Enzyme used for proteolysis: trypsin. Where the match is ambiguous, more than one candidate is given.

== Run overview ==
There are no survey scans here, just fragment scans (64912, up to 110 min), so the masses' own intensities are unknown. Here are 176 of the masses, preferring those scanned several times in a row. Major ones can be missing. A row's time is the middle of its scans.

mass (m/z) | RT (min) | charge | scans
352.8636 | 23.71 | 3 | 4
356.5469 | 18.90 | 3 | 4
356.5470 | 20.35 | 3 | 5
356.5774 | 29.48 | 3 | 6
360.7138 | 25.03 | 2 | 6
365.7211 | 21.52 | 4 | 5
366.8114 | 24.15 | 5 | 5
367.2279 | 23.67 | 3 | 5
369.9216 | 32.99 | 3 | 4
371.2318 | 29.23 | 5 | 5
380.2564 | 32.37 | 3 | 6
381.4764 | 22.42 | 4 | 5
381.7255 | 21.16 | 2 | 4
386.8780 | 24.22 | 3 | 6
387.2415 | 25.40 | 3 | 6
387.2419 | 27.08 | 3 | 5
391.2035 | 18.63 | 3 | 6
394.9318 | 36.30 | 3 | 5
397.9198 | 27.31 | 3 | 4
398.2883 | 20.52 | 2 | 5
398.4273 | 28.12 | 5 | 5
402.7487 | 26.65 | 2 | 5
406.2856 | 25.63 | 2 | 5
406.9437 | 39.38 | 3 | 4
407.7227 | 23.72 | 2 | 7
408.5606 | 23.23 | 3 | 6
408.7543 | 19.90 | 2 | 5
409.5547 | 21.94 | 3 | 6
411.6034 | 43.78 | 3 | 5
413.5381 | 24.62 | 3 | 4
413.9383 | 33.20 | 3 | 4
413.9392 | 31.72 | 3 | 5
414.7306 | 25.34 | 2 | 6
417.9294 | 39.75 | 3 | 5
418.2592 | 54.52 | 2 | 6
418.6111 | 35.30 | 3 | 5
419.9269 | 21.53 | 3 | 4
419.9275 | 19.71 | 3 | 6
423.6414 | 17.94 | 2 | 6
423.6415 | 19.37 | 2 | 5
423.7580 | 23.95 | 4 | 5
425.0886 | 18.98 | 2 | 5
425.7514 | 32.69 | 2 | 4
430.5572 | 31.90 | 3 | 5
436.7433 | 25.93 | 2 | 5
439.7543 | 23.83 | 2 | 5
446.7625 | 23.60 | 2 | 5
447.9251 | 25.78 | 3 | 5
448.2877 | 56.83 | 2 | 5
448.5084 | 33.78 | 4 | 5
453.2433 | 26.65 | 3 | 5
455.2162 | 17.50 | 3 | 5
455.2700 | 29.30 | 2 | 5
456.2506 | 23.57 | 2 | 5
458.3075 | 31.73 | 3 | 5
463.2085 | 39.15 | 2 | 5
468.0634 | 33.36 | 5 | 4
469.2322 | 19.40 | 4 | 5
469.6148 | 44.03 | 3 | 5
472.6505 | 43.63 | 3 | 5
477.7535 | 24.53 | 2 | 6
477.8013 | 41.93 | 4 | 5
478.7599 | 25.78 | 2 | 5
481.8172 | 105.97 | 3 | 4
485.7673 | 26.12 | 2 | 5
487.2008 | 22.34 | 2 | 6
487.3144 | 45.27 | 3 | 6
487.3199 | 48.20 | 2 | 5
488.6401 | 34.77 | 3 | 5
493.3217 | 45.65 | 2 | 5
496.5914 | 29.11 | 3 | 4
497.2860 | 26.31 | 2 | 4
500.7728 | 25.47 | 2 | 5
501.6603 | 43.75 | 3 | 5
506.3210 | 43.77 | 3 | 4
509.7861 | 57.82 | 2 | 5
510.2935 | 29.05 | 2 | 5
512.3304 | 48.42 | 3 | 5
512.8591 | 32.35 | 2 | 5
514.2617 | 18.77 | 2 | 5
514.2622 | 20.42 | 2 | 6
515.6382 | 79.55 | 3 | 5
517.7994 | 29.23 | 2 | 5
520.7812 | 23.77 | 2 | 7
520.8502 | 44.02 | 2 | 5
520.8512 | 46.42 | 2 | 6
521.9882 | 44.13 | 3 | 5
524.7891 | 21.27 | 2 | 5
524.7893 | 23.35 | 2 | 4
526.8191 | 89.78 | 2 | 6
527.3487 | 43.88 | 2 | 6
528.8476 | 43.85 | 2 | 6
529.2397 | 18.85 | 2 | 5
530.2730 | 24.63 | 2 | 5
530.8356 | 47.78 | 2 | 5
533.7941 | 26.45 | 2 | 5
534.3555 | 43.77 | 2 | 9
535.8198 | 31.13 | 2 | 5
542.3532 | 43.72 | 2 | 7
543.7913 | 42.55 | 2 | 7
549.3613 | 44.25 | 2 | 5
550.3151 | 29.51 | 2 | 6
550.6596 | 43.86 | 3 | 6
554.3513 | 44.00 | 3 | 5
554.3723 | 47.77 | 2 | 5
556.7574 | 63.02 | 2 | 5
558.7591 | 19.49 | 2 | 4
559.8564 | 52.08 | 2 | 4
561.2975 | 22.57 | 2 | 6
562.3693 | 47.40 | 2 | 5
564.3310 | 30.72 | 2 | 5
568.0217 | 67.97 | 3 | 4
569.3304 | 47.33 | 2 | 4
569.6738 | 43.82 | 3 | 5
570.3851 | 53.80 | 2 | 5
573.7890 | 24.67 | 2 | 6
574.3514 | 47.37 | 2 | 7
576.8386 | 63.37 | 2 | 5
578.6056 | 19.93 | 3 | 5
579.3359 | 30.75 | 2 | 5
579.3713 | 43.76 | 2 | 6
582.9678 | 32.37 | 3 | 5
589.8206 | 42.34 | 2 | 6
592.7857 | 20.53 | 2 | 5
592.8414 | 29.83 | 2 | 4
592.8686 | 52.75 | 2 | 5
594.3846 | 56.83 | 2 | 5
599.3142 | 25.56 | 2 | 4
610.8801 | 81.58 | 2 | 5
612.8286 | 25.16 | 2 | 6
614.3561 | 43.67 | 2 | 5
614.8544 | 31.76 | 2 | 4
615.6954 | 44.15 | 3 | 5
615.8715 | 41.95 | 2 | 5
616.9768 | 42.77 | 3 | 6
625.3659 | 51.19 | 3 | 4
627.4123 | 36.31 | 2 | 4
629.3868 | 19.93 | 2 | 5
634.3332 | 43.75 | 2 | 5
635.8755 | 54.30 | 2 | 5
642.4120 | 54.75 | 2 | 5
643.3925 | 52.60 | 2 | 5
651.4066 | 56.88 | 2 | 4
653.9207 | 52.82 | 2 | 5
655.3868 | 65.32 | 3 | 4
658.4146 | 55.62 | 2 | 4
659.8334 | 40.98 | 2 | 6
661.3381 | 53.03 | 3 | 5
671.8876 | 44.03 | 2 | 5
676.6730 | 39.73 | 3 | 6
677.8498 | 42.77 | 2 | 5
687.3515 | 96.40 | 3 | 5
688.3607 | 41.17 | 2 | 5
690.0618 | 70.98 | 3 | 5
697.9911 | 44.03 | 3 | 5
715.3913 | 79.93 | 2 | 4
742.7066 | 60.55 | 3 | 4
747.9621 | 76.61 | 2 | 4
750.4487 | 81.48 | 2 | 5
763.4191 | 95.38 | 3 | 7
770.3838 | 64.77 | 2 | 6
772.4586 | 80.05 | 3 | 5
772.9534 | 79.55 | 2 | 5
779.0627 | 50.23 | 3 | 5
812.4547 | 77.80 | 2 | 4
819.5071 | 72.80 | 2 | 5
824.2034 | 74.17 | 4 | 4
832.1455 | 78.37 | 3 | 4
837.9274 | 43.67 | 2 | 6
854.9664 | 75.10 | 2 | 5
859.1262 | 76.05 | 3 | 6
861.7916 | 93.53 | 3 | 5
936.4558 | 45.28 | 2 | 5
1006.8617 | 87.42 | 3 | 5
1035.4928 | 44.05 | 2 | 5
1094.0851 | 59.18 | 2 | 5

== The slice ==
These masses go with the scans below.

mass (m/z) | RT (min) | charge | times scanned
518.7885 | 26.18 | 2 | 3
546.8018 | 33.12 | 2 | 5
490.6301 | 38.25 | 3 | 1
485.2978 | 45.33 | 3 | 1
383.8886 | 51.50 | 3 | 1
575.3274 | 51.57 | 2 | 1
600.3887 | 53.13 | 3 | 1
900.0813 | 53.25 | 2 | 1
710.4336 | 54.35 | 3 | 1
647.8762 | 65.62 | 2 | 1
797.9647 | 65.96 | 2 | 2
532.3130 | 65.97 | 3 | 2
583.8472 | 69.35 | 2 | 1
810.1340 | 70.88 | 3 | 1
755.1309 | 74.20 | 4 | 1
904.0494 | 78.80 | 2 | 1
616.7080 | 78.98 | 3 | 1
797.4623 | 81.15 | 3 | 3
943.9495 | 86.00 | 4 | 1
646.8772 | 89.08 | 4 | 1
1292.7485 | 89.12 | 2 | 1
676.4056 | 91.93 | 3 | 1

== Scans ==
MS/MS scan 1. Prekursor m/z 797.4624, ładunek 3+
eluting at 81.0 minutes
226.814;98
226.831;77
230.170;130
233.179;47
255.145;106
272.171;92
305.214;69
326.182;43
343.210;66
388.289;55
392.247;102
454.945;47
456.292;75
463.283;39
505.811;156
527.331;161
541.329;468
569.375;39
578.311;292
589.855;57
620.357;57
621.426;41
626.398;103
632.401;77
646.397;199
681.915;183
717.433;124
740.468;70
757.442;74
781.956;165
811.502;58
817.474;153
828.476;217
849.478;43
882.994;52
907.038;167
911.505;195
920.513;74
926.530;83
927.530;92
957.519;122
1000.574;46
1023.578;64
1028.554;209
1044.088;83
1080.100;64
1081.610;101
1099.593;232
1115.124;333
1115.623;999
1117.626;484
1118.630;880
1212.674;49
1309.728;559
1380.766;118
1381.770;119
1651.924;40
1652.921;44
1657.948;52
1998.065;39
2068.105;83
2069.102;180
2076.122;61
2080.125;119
Ranking: {"[TMTpro]-SADK[TMTpro]APLAAEAMGIIAPR": 0.99}
Peak labels:
  1309.728 y(13)
  541.329 b(5)^2
  578.311 b(3)
  1099.593 y(11)
  828.476 y(8)
  1028.554 y(10)
  646.397 b(7)^2
  911.505 b(13)^2
  681.915 b(8)^2
  907.038 y(15)^2
  781.956 b(10)^2
  505.811 b(4)^2
  817.474 b(11)^2
  717.433 b(9)^2
  957.519 y(9)
  1381.770 y(14) iso1
  1380.766 y(14)
  255.145 y(2)-NH3
  626.398 y(6)
  392.247 b(1)
  272.171 y(2)
  456.292 y(4)
  757.442 y(7)
  305.214 whole tag
  343.210 y(3)
  589.855 b(6)^2
  882.994 b(12)^2
  1212.674 y(12)
  326.182 y(3)-NH3
  463.283 b(2)
  569.375 y(5)

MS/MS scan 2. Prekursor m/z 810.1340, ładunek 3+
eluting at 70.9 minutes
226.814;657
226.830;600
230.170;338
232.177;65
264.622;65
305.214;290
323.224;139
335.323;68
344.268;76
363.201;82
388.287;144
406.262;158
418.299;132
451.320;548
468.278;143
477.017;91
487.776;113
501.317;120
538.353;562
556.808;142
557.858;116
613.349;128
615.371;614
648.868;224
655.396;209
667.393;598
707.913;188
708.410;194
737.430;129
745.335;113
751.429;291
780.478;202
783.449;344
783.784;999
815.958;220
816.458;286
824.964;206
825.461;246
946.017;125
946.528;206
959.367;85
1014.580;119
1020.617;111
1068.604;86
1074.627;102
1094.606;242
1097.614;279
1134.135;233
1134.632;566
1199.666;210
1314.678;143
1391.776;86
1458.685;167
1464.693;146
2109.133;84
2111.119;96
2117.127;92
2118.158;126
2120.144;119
Ranking: {"[TMTpro]-TYK[TMTpro]LDANSFIESK[TMTpro]": 0.99}
Peak labels:
  615.371 b(5)^2
  667.393 y(3)
  538.353 y(2)
  451.320 y(1)
  751.429 b(8)^2
  305.214 whole tag
  816.458 b(9)-NH3^2
  825.461 b(9)^2 iso1
  815.958 b(9)-H2O^2
  1199.666 y(8)
  824.964 b(9)^2
  780.478 y(4)
  708.410 b(7)^2 iso1
  707.913 b(7)^2
  406.262 b(1)
  1314.678 y(9)
  946.017 b(11)^2
  501.317 b(3)^2
  1014.580 y(6)
  557.858 b(4)^2

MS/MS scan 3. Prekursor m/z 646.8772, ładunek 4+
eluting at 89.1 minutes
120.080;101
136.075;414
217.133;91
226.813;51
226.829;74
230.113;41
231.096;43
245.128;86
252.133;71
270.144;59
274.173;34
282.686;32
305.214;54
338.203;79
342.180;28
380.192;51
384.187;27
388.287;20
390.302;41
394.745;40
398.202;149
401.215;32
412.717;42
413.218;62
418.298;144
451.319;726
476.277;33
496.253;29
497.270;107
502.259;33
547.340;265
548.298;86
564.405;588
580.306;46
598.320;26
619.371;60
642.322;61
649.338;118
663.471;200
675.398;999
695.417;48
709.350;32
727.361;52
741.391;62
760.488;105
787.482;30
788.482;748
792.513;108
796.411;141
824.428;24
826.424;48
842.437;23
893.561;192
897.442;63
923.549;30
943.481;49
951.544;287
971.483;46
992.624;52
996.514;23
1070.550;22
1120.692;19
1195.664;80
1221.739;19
Ranking: {"[TMTpro]-LEQIYPFPATQVTEVLK[TMTpro]": 0.99}
Peak labels:
  675.398 b(3)
  788.482 b(4)
  451.319 y(1)
  564.405 y(2)
  136.075 immonium Y
  951.544 b(5)
  547.340 b(2)
  663.471 y(3)
  893.561 y(5)
  398.202 int. PATQ
  418.298 b(1)
  792.513 y(4)
  497.270 int. PATQV
  760.488 a(4)
  120.080 immonium F
  217.133 int. PF-CO
  245.128 int. PF
  1195.664 b(7)
  252.133 int. PAT-H2O
  413.218 int. PFPA
  642.322 int. PFPATQ
  270.144 int. PAT
  305.214 whole tag
  992.624 y(6)
  695.417 y(10)^2
  231.096 int. TE
  390.302 a(1)
  230.113 int. TQ
  923.549 a(5)
  342.180 int. PFP
  598.320 int. PATQVT
  1120.692 y(7)
  1221.739 y(8)
Probable co-eluting peptide: [TMTpro]-QSEFFVTFFTPER (3+, m/z 647.00): y(3) 401.215, y(4) 502.259, b(4) 796.411, y(7) 897.442, b(5) 943.481, y(8) 996.514

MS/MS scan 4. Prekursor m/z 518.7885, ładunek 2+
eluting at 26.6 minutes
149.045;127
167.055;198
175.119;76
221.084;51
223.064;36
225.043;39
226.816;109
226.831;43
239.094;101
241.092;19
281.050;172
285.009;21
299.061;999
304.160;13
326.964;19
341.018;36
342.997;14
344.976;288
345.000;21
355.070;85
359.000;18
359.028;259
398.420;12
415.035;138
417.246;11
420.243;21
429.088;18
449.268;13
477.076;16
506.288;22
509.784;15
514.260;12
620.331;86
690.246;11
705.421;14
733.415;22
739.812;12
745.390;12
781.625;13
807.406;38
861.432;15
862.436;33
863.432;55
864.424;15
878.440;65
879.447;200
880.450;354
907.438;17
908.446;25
Ranking: {"[TMTpro]-SGGNLER": 0.90}
Peak labels:
  620.331 b(4)
  175.119 y(1)
  506.288 b(3)
  733.415 b(5)
  509.784 precursor-H2O^2
  705.421 a(5)
  449.268 b(2)
  304.160 y(2)
  514.260 y(4)-NH3
  417.246 y(3)

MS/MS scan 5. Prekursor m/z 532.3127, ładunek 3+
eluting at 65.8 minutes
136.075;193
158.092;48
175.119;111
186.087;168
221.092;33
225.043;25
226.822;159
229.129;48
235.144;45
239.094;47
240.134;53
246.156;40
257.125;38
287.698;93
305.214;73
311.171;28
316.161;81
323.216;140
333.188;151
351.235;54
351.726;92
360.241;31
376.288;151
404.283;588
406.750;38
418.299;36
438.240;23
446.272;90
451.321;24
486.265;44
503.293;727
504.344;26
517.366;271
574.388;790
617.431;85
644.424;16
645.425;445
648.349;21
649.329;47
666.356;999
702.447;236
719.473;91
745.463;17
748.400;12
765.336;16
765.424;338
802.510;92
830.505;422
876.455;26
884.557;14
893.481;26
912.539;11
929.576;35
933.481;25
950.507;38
Ranking: {"[TMTpro]-VIGAGQVYGLSAR": 0.99}
Peak labels:
  666.356 y(6)
  574.388 b(3)
  503.293 y(5)
  404.283 b(1)
  645.425 b(4)
  830.505 b(6)
  765.424 y(7)
  517.366 b(2)
  702.447 b(5)
  136.075 immonium Y
  186.087 int. GQ
  376.288 a(1)
  333.188 y(3)
  175.119 y(1)
  802.510 a(6)
  446.272 y(4)
  617.431 a(4)
  316.161 y(3)-NH3
  305.214 whole tag
  158.092 y(1)-NH3
  229.129 y(2)-NH3
  649.329 y(6)-NH3
  486.265 y(5)-NH3
  246.156 y(2)
  257.125 int. AGQ
  950.507 y(9)
  929.576 b(7)
  221.092 int. YG
  876.455 y(8)-NH3
  893.481 y(8)
  933.481 y(9)-NH3
  438.240 y(8)-H2O^2
  648.349 y(6)-H2O
  748.400 y(7)-NH3
  912.539 b(7)-NH3

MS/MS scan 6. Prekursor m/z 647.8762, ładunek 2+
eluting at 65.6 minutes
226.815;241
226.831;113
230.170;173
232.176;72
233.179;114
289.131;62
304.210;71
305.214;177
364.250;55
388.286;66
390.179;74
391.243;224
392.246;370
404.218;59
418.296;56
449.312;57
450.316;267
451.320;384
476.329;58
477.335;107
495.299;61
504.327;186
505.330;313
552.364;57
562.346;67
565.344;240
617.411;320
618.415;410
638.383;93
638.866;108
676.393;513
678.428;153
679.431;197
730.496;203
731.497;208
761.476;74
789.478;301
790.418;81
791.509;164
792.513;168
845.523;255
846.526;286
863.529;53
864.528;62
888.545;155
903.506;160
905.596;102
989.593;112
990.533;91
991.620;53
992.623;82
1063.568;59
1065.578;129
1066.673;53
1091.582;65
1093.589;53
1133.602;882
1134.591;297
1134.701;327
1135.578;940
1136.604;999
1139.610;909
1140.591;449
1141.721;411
Ranking: {"[TMTpro]-SLGNIVTMR": 0.99}
Peak labels:
  676.393 b(4)
  392.246 b(1)
  505.330 b(2)
  789.478 b(5)
  305.214 whole tag
  903.506 y(8)
  888.545 b(6)
  989.593 b(7)
  638.866 precursor-H2O^2
  477.335 a(2)
  790.418 y(7)
  390.179 y(3)-NH3
  562.346 b(3)
  289.131 y(2)-NH3
  364.250 a(1)

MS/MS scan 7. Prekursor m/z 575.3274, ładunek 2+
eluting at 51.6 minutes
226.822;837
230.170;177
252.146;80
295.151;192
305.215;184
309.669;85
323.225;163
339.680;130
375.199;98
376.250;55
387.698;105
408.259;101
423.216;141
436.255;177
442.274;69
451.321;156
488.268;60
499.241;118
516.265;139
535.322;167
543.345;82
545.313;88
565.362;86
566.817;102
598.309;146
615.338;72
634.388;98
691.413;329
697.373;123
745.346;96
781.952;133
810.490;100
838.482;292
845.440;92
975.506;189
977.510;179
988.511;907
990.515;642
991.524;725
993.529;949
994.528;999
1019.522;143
Ranking: {"[TMTpro]-MVVGFHR": 0.99}
Peak labels:
  691.413 b(4)
  838.482 b(5)
  295.151 y(2)-NH3
  305.215 whole tag
  436.255 b(1)
  535.322 b(2)
  598.309 y(5)-NH3
  516.265 y(4)
  697.373 y(6)-NH3
  499.241 y(4)-NH3
  566.817 precursor-NH3^2
  408.259 a(1)
  810.490 a(5)
  634.388 b(3)
  615.338 y(5)
  488.268 b(6)^2

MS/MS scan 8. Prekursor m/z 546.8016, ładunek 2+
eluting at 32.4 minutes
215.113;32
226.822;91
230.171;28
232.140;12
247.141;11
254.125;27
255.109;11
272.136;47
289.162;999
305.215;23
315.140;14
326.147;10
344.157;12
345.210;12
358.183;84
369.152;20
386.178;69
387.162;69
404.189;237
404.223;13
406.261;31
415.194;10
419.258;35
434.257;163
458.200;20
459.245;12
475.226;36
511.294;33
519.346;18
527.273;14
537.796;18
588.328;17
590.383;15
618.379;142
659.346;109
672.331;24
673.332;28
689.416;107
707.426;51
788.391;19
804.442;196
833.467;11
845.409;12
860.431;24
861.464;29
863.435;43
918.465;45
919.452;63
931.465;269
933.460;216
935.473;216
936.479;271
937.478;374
Ranking: {"[TMTpro]-EIAAN[Deamidated]GGR": 0.99}
Peak labels:
  289.162 y(3)
  404.189 y(4)
  804.442 b(5)
  434.257 b(1)
  618.379 b(3)
  659.346 y(7)
  689.416 b(4)
  386.178 y(4)-H2O
  387.162 y(4)-NH3
  272.136 y(3)-NH3
  475.226 y(5)
  215.113 y(2)-NH3
  406.261 a(1)
  861.464 b(6)
  305.215 whole tag
  458.200 y(5)-NH3
  519.346 a(2)
  537.796 precursor-H2O^2
  590.383 a(3)
  232.140 y(2)
  833.467 a(6)

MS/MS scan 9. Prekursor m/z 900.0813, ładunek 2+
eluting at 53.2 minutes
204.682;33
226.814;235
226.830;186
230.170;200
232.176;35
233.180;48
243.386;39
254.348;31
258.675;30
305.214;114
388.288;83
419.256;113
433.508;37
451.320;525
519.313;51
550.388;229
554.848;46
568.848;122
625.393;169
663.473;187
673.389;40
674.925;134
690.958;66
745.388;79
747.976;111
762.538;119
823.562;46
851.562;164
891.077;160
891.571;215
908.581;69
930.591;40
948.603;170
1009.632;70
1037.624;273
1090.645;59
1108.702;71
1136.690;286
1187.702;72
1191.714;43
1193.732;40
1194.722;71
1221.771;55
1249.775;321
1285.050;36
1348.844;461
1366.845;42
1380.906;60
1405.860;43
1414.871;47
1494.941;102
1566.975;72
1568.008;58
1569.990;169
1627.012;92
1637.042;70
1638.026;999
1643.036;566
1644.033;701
Ranking: {"[TMTpro]-NK[TMTpro]GEVLVK[TMTpro]": 0.99}
Peak labels:
  451.320 y(1)
  1348.844 b(7)
  1249.775 b(6)
  1136.690 b(5)
  1037.624 b(4)
  550.388 y(2)
  891.571 precursor-H2O^2 iso1
  663.473 y(3)
  948.603 y(6)
  625.393 b(6)^2
  851.562 b(2)
  891.077 precursor-H2O^2
  674.925 b(7)^2
  568.848 b(5)^2
  762.538 y(4)
  305.214 whole tag
  419.256 b(1)
  1108.702 a(5)
  1009.632 a(4)
  908.581 b(3)
  690.958 y(7)^2
  1380.906 y(7)
  519.313 b(4)^2
  823.562 a(2)
  930.591 y(6)-H2O

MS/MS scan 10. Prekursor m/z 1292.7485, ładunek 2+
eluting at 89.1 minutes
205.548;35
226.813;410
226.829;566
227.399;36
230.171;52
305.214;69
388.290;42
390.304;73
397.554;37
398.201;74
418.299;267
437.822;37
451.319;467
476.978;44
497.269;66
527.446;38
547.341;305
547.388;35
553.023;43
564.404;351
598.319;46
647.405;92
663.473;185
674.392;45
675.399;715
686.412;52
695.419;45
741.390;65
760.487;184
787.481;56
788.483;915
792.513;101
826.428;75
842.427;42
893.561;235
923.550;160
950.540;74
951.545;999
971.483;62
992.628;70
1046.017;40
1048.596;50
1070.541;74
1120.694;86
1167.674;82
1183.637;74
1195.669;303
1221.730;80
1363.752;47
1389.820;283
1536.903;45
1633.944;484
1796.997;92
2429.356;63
Same neutral mass as scan 3, at another charge and at about the same time. The peaks in common include that scan's y(2), y(3), y(4), y(5), y(6), y(7), y(8) and y(10)^2.
Ranking: {"[TMTpro]-LEQIYPFPATQVTEVLK[TMTpro]": 0.99}
Peak labels:
  951.545 b(5)
  788.483 b(4)
  675.399 b(3)
  1633.944 y(12)
  451.319 y(1)
  564.404 y(2)
  547.341 b(2)
  1195.669 b(7)
  1389.820 y(10)
  418.299 b(1)
  893.561 y(5)
  663.473 y(3)
  760.487 a(4)
  923.550 a(5)
  792.513 y(4)
  647.405 a(3)
  1796.997 y(13)
  1120.694 y(7)
  1167.674 a(7)
  1221.730 y(8)
  398.201 int. PATQ
  390.304 a(1)
  992.628 y(6)
  305.214 whole tag
  497.269 int. PATQV
  686.412 y(10)-H2O^2
  1048.596 b(6)
  1363.752 b(9)
  598.319 int. PATQVT
  695.419 y(10)^2
  1536.903 y(11)

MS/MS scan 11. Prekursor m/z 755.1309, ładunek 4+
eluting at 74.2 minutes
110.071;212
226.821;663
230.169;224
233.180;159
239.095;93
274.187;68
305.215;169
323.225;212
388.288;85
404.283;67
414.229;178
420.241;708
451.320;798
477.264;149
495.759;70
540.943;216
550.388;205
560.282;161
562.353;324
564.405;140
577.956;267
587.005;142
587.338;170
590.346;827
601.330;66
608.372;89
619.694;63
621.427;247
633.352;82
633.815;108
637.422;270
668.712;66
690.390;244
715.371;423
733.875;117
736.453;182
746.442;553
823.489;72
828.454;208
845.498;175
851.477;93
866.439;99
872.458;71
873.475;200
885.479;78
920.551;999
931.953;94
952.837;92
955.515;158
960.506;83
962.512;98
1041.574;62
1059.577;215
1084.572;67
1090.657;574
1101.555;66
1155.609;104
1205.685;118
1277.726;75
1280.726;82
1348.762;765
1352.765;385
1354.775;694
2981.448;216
Ranking: {"[TMTpro]-WAQHYEFLSHQMAQQLGGPTEVR": 0.99}
Peak labels:
  715.371 y(7)
  577.956 b(11)^3
  690.390 b(3)
  110.071 immonium H
  828.454 y(8)
  414.229 b(4)^2
  305.215 whole tag
  560.282 b(6)^2
  733.875 b(9)^2
  633.815 b(7)^2
  1155.609 y(11)
  866.439 b(11)^2
  931.953 b(12)^2
  495.759 b(5)^2
  274.187 y(2)
  1084.572 y(10)
  1101.555 b(6)-H2O
  601.330 y(5)
Probable co-eluting peptide: [TMTpro]-DGLPWSVK[TMTpro] (2+, m/z 755.45): y(1) 451.320, b(2) 477.264, y(2) 550.388, b(3) 590.346, y(3) 637.422, b(5) 873.475, y(5) 920.551, b(6) 960.506, b(7) 1059.577, y(7) 1090.657

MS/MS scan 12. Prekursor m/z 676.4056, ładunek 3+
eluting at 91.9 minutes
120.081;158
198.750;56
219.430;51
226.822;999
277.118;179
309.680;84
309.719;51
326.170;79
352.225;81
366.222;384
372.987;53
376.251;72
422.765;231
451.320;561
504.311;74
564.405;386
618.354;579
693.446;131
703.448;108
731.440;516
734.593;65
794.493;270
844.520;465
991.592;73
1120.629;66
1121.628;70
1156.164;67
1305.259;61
Ranking: {"[TMTpro]-AQNLLFEITELK[TMTpro]": 0.99}
Peak labels:
  618.354 b(3)
  451.320 y(1)
  731.440 b(4)
  844.520 b(5)
  564.405 y(2)
  794.493 y(4)
  277.118 int. FE
  120.081 immonium F
  693.446 y(3)
  504.311 b(2)
  991.592 b(6)
  376.251 b(1)
  1121.628 b(7) iso1
  1120.629 b(7)

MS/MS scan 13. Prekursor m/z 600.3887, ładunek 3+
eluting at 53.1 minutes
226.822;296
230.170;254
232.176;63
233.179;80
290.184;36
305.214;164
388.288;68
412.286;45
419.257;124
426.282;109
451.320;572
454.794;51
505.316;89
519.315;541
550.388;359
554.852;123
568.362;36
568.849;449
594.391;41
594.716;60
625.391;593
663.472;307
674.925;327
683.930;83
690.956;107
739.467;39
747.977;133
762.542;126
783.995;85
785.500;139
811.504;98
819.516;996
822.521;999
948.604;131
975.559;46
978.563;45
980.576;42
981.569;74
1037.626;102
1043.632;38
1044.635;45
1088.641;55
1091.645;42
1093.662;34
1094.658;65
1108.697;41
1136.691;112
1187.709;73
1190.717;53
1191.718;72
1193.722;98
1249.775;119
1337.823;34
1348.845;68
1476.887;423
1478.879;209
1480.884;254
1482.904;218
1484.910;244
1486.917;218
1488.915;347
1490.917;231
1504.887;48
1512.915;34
Same neutral mass as scan 9, in a different charge state and at about the same time. Shared peaks include that scan's b(7), b(7)^2, y(1), y(2), y(3), y(4), y(6) and y(7)^2.
Ranking: {"[TMTpro]-NK[TMTpro]GEVLVK[TMTpro]": 0.99}
Peak labels:
  625.391 b(6)^2
  451.320 y(1)
  519.315 b(4)^2
  568.849 b(5)^2
  550.388 y(2)
  674.925 b(7)^2
  663.472 y(3)
  305.214 whole tag
  948.604 y(6)
  762.542 y(4)
  419.257 b(1)
  1249.775 b(6)
  1136.691 b(5)
  426.282 b(2)^2
  690.956 y(7)^2
  1037.626 b(4)
  1348.845 b(7)
  594.716 precursor-NH3^3
  454.794 b(3)^2
  1108.697 a(5)
  594.391 precursor-H2O^3

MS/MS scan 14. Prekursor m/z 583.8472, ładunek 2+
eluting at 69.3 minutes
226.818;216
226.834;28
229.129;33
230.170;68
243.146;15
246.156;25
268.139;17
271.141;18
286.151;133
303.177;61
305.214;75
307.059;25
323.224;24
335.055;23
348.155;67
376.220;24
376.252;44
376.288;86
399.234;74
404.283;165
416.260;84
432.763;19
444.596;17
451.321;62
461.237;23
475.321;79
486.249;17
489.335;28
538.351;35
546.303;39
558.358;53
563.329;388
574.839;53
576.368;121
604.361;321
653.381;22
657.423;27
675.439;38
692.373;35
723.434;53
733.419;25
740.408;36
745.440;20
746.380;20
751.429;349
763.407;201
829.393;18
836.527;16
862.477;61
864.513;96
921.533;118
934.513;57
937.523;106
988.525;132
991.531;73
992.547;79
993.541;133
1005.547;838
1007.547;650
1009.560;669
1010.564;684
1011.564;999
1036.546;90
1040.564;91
Ranking: {"[TMTpro]-VAEFLGAR": 0.99}
Peak labels:
  563.329 y(5)
  751.429 b(4)
  604.361 b(3)
  763.407 y(7)
  404.283 b(1)
  286.151 y(3)-NH3
  576.368 a(3)
  921.533 b(6)
  864.513 b(5)
  376.288 a(1)
  416.260 y(4)
  475.321 b(2)
  305.214 whole tag
  399.234 y(4)-NH3
  348.155 int. AEF
  303.177 y(3)
  574.839 precursor-H2O^2
  723.434 a(4)
  546.303 y(5)-NH3
  692.373 y(6)
  229.129 y(2)-NH3
  733.419 b(4)-H2O
  246.156 y(2)
  461.237 int. AEFL
  746.380 y(7)-NH3

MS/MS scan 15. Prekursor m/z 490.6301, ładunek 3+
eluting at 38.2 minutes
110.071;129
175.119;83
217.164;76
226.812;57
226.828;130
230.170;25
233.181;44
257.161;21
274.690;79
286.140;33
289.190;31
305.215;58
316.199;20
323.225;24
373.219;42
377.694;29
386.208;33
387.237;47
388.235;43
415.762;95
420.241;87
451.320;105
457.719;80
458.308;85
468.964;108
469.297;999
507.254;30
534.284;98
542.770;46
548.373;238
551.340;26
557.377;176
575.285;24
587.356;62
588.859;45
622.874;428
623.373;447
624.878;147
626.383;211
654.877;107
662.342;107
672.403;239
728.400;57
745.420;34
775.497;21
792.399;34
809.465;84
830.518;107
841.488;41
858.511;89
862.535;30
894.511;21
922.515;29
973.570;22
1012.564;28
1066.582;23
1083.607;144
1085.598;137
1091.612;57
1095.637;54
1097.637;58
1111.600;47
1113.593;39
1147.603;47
Ranking: {"[TMTpro]-RM[Oxidation]SGGLPK[TMTpro]": 0.90}
Peak labels:
  469.297 precursor-CH4SO^3
  548.373 y(2)
  451.320 y(1)
  858.511 b(6)-CH4SO
  274.690 y(2)^2
  305.215 whole tag
  792.399 b(5)-NH3
  862.535 y(6)
  922.515 b(6)
  894.511 a(6)
  775.497 y(5)

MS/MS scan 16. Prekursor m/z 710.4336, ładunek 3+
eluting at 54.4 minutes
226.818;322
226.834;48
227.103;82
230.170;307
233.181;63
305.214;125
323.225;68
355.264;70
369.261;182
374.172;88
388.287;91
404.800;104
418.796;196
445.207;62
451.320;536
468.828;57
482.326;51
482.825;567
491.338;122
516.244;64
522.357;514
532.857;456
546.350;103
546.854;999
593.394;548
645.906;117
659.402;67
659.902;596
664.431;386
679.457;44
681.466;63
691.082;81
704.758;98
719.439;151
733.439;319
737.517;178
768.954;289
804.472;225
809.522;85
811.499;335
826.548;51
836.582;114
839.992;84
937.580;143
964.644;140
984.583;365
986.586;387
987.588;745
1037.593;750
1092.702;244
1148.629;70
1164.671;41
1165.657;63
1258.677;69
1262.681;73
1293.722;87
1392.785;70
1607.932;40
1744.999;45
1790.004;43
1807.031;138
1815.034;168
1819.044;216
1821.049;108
Ranking: {"[TMTpro]-K[TMTpro]VQQPEFAAAK[TMTpro]": 0.99}
Peak labels:
  546.854 b(4)^2
  1037.593 y(7)
  659.902 b(6)^2
  482.825 b(3)^2
  593.394 y(3)
  451.320 y(1)
  522.357 y(2)
  664.431 y(4)
  811.499 y(5)
  733.439 b(7)^2
  768.954 b(8)^2
  1092.702 b(4)
  804.472 b(9)^2
  418.796 b(2)^2
  369.261 b(1)^2
  737.517 b(1)
  964.644 b(3)
  305.214 whole tag
  836.582 b(2)
  704.758 precursor-NH3^3
  374.172 int. PEF
  1293.722 y(9)
  839.992 b(10)^2
  227.103 int. PE
  1392.785 y(10)
  1148.629 y(8)-NH3
  516.244 int. PEFAA
  1165.657 y(8)
  445.207 int. PEFA
  1607.932 b(9)

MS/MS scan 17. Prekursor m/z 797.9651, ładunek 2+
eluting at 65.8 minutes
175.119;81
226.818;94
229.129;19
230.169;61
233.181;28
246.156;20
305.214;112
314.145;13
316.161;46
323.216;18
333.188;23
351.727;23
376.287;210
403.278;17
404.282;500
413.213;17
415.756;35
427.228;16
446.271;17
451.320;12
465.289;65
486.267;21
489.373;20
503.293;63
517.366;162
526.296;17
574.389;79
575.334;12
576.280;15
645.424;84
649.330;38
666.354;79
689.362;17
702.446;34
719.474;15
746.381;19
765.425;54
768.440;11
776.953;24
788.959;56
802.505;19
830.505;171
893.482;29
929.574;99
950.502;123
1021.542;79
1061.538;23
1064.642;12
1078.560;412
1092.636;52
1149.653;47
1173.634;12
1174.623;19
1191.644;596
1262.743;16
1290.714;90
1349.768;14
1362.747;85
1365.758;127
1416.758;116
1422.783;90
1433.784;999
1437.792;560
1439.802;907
Same neutral mass as scan 5, at another charge and at about the same time. Recurring here: scan 5's y(2), y(3), y(4), y(5), y(6), y(7), y(8) and y(9).
Ranking: {"[TMTpro]-VIGAGQVYGLSAR": 0.99}
Peak labels:
  1191.644 y(12)
  404.282 b(1)
  1078.560 y(11)
  376.287 a(1)
  830.505 b(6)
  517.366 b(2)
  950.502 y(9)
  305.214 whole tag
  929.574 b(7)
  645.424 b(4)
  175.119 y(1)
  666.354 y(6)
  1021.542 y(10)
  574.389 b(3)
  503.293 y(5)
  788.959 precursor-H2O^2
  765.425 y(7)
  1092.636 b(8)
  1149.653 b(9)
  316.161 y(3)-NH3
  649.330 y(6)-NH3
  702.446 b(5)
  893.482 y(8)
  333.188 y(3)
  1061.538 y(11)-NH3
  486.267 y(5)-NH3
  246.156 y(2)
  489.373 a(2)
  1174.623 y(12)-NH3
  802.505 a(6)
  229.129 y(2)-NH3
  446.271 y(4)
  1262.743 b(10)
  1349.768 b(11)
  314.145 int. GAGQ
  1064.642 a(8)
  1173.634 y(12)-H2O

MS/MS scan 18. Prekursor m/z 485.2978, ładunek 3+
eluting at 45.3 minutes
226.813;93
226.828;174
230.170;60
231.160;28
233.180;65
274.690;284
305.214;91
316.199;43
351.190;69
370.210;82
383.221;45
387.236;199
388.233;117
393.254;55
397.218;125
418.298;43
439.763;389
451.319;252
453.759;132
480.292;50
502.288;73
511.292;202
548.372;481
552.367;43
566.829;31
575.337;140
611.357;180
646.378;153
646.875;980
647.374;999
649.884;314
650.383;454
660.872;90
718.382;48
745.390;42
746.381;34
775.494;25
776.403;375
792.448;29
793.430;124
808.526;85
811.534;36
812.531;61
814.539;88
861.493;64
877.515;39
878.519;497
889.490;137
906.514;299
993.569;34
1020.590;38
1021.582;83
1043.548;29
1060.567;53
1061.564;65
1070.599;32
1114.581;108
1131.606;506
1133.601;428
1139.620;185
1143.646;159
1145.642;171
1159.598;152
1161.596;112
Against scan 15, this peptide measures about 16.00 Da lighter. The peaks in common include that scan's y(1), y(2), y(2)^2 and y(5). Shifted by that mass: that scan's b(6) to 906.514.
Ranking: {"[TMTpro]-RMSGGLPK[TMTpro]": 0.98}
Peak labels:
  878.519 a(6)
  548.372 y(2)
  776.403 b(5)-NH3
  906.514 b(6)
  274.690 y(2)^2
  451.319 y(1)
  889.490 b(6)-NH3
  453.759 b(6)^2
  397.218 b(5)^2
  793.430 b(5)
  305.214 whole tag
  502.288 b(7)^2
  993.569 y(7)
  231.160 b(1)^2
  775.494 y(5)

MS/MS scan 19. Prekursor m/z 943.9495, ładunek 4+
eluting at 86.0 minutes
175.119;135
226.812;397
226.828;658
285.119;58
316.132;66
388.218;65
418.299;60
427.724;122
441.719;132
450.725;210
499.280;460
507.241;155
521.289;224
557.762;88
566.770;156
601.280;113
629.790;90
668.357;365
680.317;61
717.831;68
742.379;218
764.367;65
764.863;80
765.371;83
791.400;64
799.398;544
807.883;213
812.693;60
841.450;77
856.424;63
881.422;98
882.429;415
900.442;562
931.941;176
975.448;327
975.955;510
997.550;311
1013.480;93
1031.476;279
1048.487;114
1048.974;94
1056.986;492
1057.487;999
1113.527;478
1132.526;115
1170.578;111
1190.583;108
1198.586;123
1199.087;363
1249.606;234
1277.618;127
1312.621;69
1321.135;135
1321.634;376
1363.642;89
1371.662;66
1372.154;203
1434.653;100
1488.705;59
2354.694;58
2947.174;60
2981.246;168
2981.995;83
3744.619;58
Ranking: {"[TMTpro]-SEFMTMTSGTGLLYSTFSHYDDVRPGEVGQR": 0.99}
Peak labels:
  1057.487 y(18)^2 iso1
  900.442 b(5)
  799.398 b(4)
  975.955 y(17)^2 iso1
  1056.986 y(18)^2
  1113.527 y(19)^2
  499.280 y(9)^2
  882.429 b(5)-H2O
  1321.634 y(24)^2 iso1
  668.357 b(3)
  975.448 y(17)^2
  997.550 y(9)
  1031.476 b(6)
  521.289 b(2)
  742.379 y(7)
  807.883 y(14)^2
  1372.154 y(25)^2 iso1
  931.941 y(16)^2
  1321.135 y(24)^2
  175.119 y(1)
  1277.618 y(23)^2
  1198.586 y(21)^2
  1132.526 b(7)
  1048.487 y(18)-NH3^2
  1434.653 b(11)
  881.422 y(15)^2
  1013.480 b(6)-H2O
  765.371 y(13)^2 iso2
  764.863 y(13)^2 iso1
  1312.621 y(24)-NH3^2
  1371.662 y(25)^2
  764.367 y(13)^2

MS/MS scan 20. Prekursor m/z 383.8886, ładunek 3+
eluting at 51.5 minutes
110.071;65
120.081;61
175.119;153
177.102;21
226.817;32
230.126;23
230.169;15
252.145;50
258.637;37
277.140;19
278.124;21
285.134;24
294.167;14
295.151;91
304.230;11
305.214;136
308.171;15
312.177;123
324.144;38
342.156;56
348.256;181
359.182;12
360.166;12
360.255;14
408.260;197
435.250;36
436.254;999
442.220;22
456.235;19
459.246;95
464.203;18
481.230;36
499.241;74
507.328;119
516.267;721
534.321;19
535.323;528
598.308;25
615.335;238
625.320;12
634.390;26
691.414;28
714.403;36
The same neutral mass as scan 7, in a different charge state and at about the same time. Shared peaks include that scan's b(1), b(2), b(3), b(4), y(4) and y(5).
Ranking: {"[TMTpro]-MVVGFHR": 0.99}
Peak labels:
  436.254 b(1)
  516.267 y(4)
  535.323 b(2)
  615.335 y(5)
  408.260 a(1)
  175.119 y(1)
  305.214 whole tag
  312.177 y(2)
  507.328 a(2)
  459.246 y(3)
  295.151 y(2)-NH3
  499.241 y(4)-NH3
  110.071 immonium H
  120.081 immonium F
  342.156 int. GFH
  258.637 y(4)^2
  714.403 y(6)
  691.414 b(4)
  634.390 b(3)
  598.308 y(5)-NH3
  285.134 int. FH
  230.126 y(3)^2
  442.220 y(3)-NH3
  308.171 y(5)^2
  294.167 y(2)-H2O

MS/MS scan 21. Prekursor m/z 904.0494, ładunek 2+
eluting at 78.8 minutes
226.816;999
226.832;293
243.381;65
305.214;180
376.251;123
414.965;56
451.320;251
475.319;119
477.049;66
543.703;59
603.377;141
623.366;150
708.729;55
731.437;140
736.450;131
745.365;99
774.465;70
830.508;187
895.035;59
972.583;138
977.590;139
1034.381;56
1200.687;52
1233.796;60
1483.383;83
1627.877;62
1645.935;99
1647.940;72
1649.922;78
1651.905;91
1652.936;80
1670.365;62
Ranking: {"[TMTpro]-AVQQVAAVLGDK[TMTpro]": 0.99}
Peak labels:
  451.320 y(1)
  830.508 b(5)
  305.214 whole tag
  623.366 y(3)
  603.377 b(3)
  731.437 b(4)
  977.590 y(7)
  972.583 b(7)
  736.450 y(4)
  376.251 b(1)
  475.319 b(2)
  895.035 precursor-H2O^2

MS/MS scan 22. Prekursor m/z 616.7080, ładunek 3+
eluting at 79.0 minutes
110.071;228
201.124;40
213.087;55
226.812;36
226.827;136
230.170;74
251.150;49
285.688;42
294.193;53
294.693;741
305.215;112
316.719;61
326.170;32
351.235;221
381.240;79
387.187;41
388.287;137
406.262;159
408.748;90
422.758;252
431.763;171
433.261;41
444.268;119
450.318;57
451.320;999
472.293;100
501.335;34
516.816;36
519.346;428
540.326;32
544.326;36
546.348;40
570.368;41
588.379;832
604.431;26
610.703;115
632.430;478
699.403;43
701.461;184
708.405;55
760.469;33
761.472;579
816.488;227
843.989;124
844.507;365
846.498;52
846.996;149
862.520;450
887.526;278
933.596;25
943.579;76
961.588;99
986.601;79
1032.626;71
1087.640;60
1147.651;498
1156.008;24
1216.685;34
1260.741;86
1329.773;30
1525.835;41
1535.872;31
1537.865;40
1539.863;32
Ranking: {"[TMTpro]-TILETVADLHK[TMTpro]": 0.99}
Peak labels:
  451.320 y(1)
  588.379 y(2)
  294.693 y(2)^2
  761.472 b(4)
  1147.651 b(8)
  632.430 b(3)
  862.520 b(5)
  519.346 b(2)
  844.507 b(5)-H2O
  887.526 y(5)
  110.071 immonium H
  816.488 y(4)
  351.235 y(3)^2
  701.461 y(3)
  406.262 b(1)
  444.268 y(5)^2
  610.703 precursor-H2O^3
  305.215 whole tag
  961.588 b(6)
  408.748 y(4)^2
  1260.741 b(9)
  986.601 y(6)
  943.579 b(6)-H2O
  1032.626 b(7)
  1087.640 y(7)
  251.150 int. LH
  699.403 b(10)^2
  387.187 int. TVAD
  570.368 y(2)-H2O
  201.124 int. TV
  544.326 y(7)^2
  1216.685 y(8)
  501.335 b(2)-H2O
  1329.773 y(9)
  604.431 a(3)
  933.596 a(6)

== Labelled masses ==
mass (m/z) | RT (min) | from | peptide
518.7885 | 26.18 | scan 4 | [TMTpro]-SGGNLER
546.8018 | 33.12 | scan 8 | [TMTpro]-EIAAN[Deamidated]GGR
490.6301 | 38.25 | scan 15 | [TMTpro]-RM[Oxidation]SGGLPK[TMTpro]
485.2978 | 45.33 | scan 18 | [TMTpro]-RMSGGLPK[TMTpro]
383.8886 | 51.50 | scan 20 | [TMTpro]-MVVGFHR
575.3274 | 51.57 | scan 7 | [TMTpro]-MVVGFHR
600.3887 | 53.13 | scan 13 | [TMTpro]-NK[TMTpro]GEVLVK[TMTpro]
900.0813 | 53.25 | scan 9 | [TMTpro]-NK[TMTpro]GEVLVK[TMTpro]
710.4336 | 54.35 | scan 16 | [TMTpro]-K[TMTpro]VQQPEFAAAK[TMTpro]
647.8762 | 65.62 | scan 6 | [TMTpro]-SLGNIVTMR
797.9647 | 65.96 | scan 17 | [TMTpro]-VIGAGQVYGLSAR
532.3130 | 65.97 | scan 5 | [TMTpro]-VIGAGQVYGLSAR
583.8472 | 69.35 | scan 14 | [TMTpro]-VAEFLGAR
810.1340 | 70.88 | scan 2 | [TMTpro]-TYK[TMTpro]LDANSFIESK[TMTpro]
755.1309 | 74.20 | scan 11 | [TMTpro]-WAQHYEFLSHQMAQQLGGPTEVR
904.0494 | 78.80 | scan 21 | [TMTpro]-AVQQVAAVLGDK[TMTpro]
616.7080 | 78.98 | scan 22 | [TMTpro]-TILETVADLHK[TMTpro]
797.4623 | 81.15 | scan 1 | [TMTpro]-SADK[TMTpro]APLAAEAMGIIAPR
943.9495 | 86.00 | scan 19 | [TMTpro]-SEFMTMTSGTGLLYSTFSHYDDVRPGEVGQR
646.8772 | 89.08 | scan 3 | [TMTpro]-LEQIYPFPATQVTEVLK[TMTpro]
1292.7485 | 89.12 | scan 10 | [TMTpro]-LEQIYPFPATQVTEVLK[TMTpro]
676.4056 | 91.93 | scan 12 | [TMTpro]-AQNLLFEITELK[TMTpro]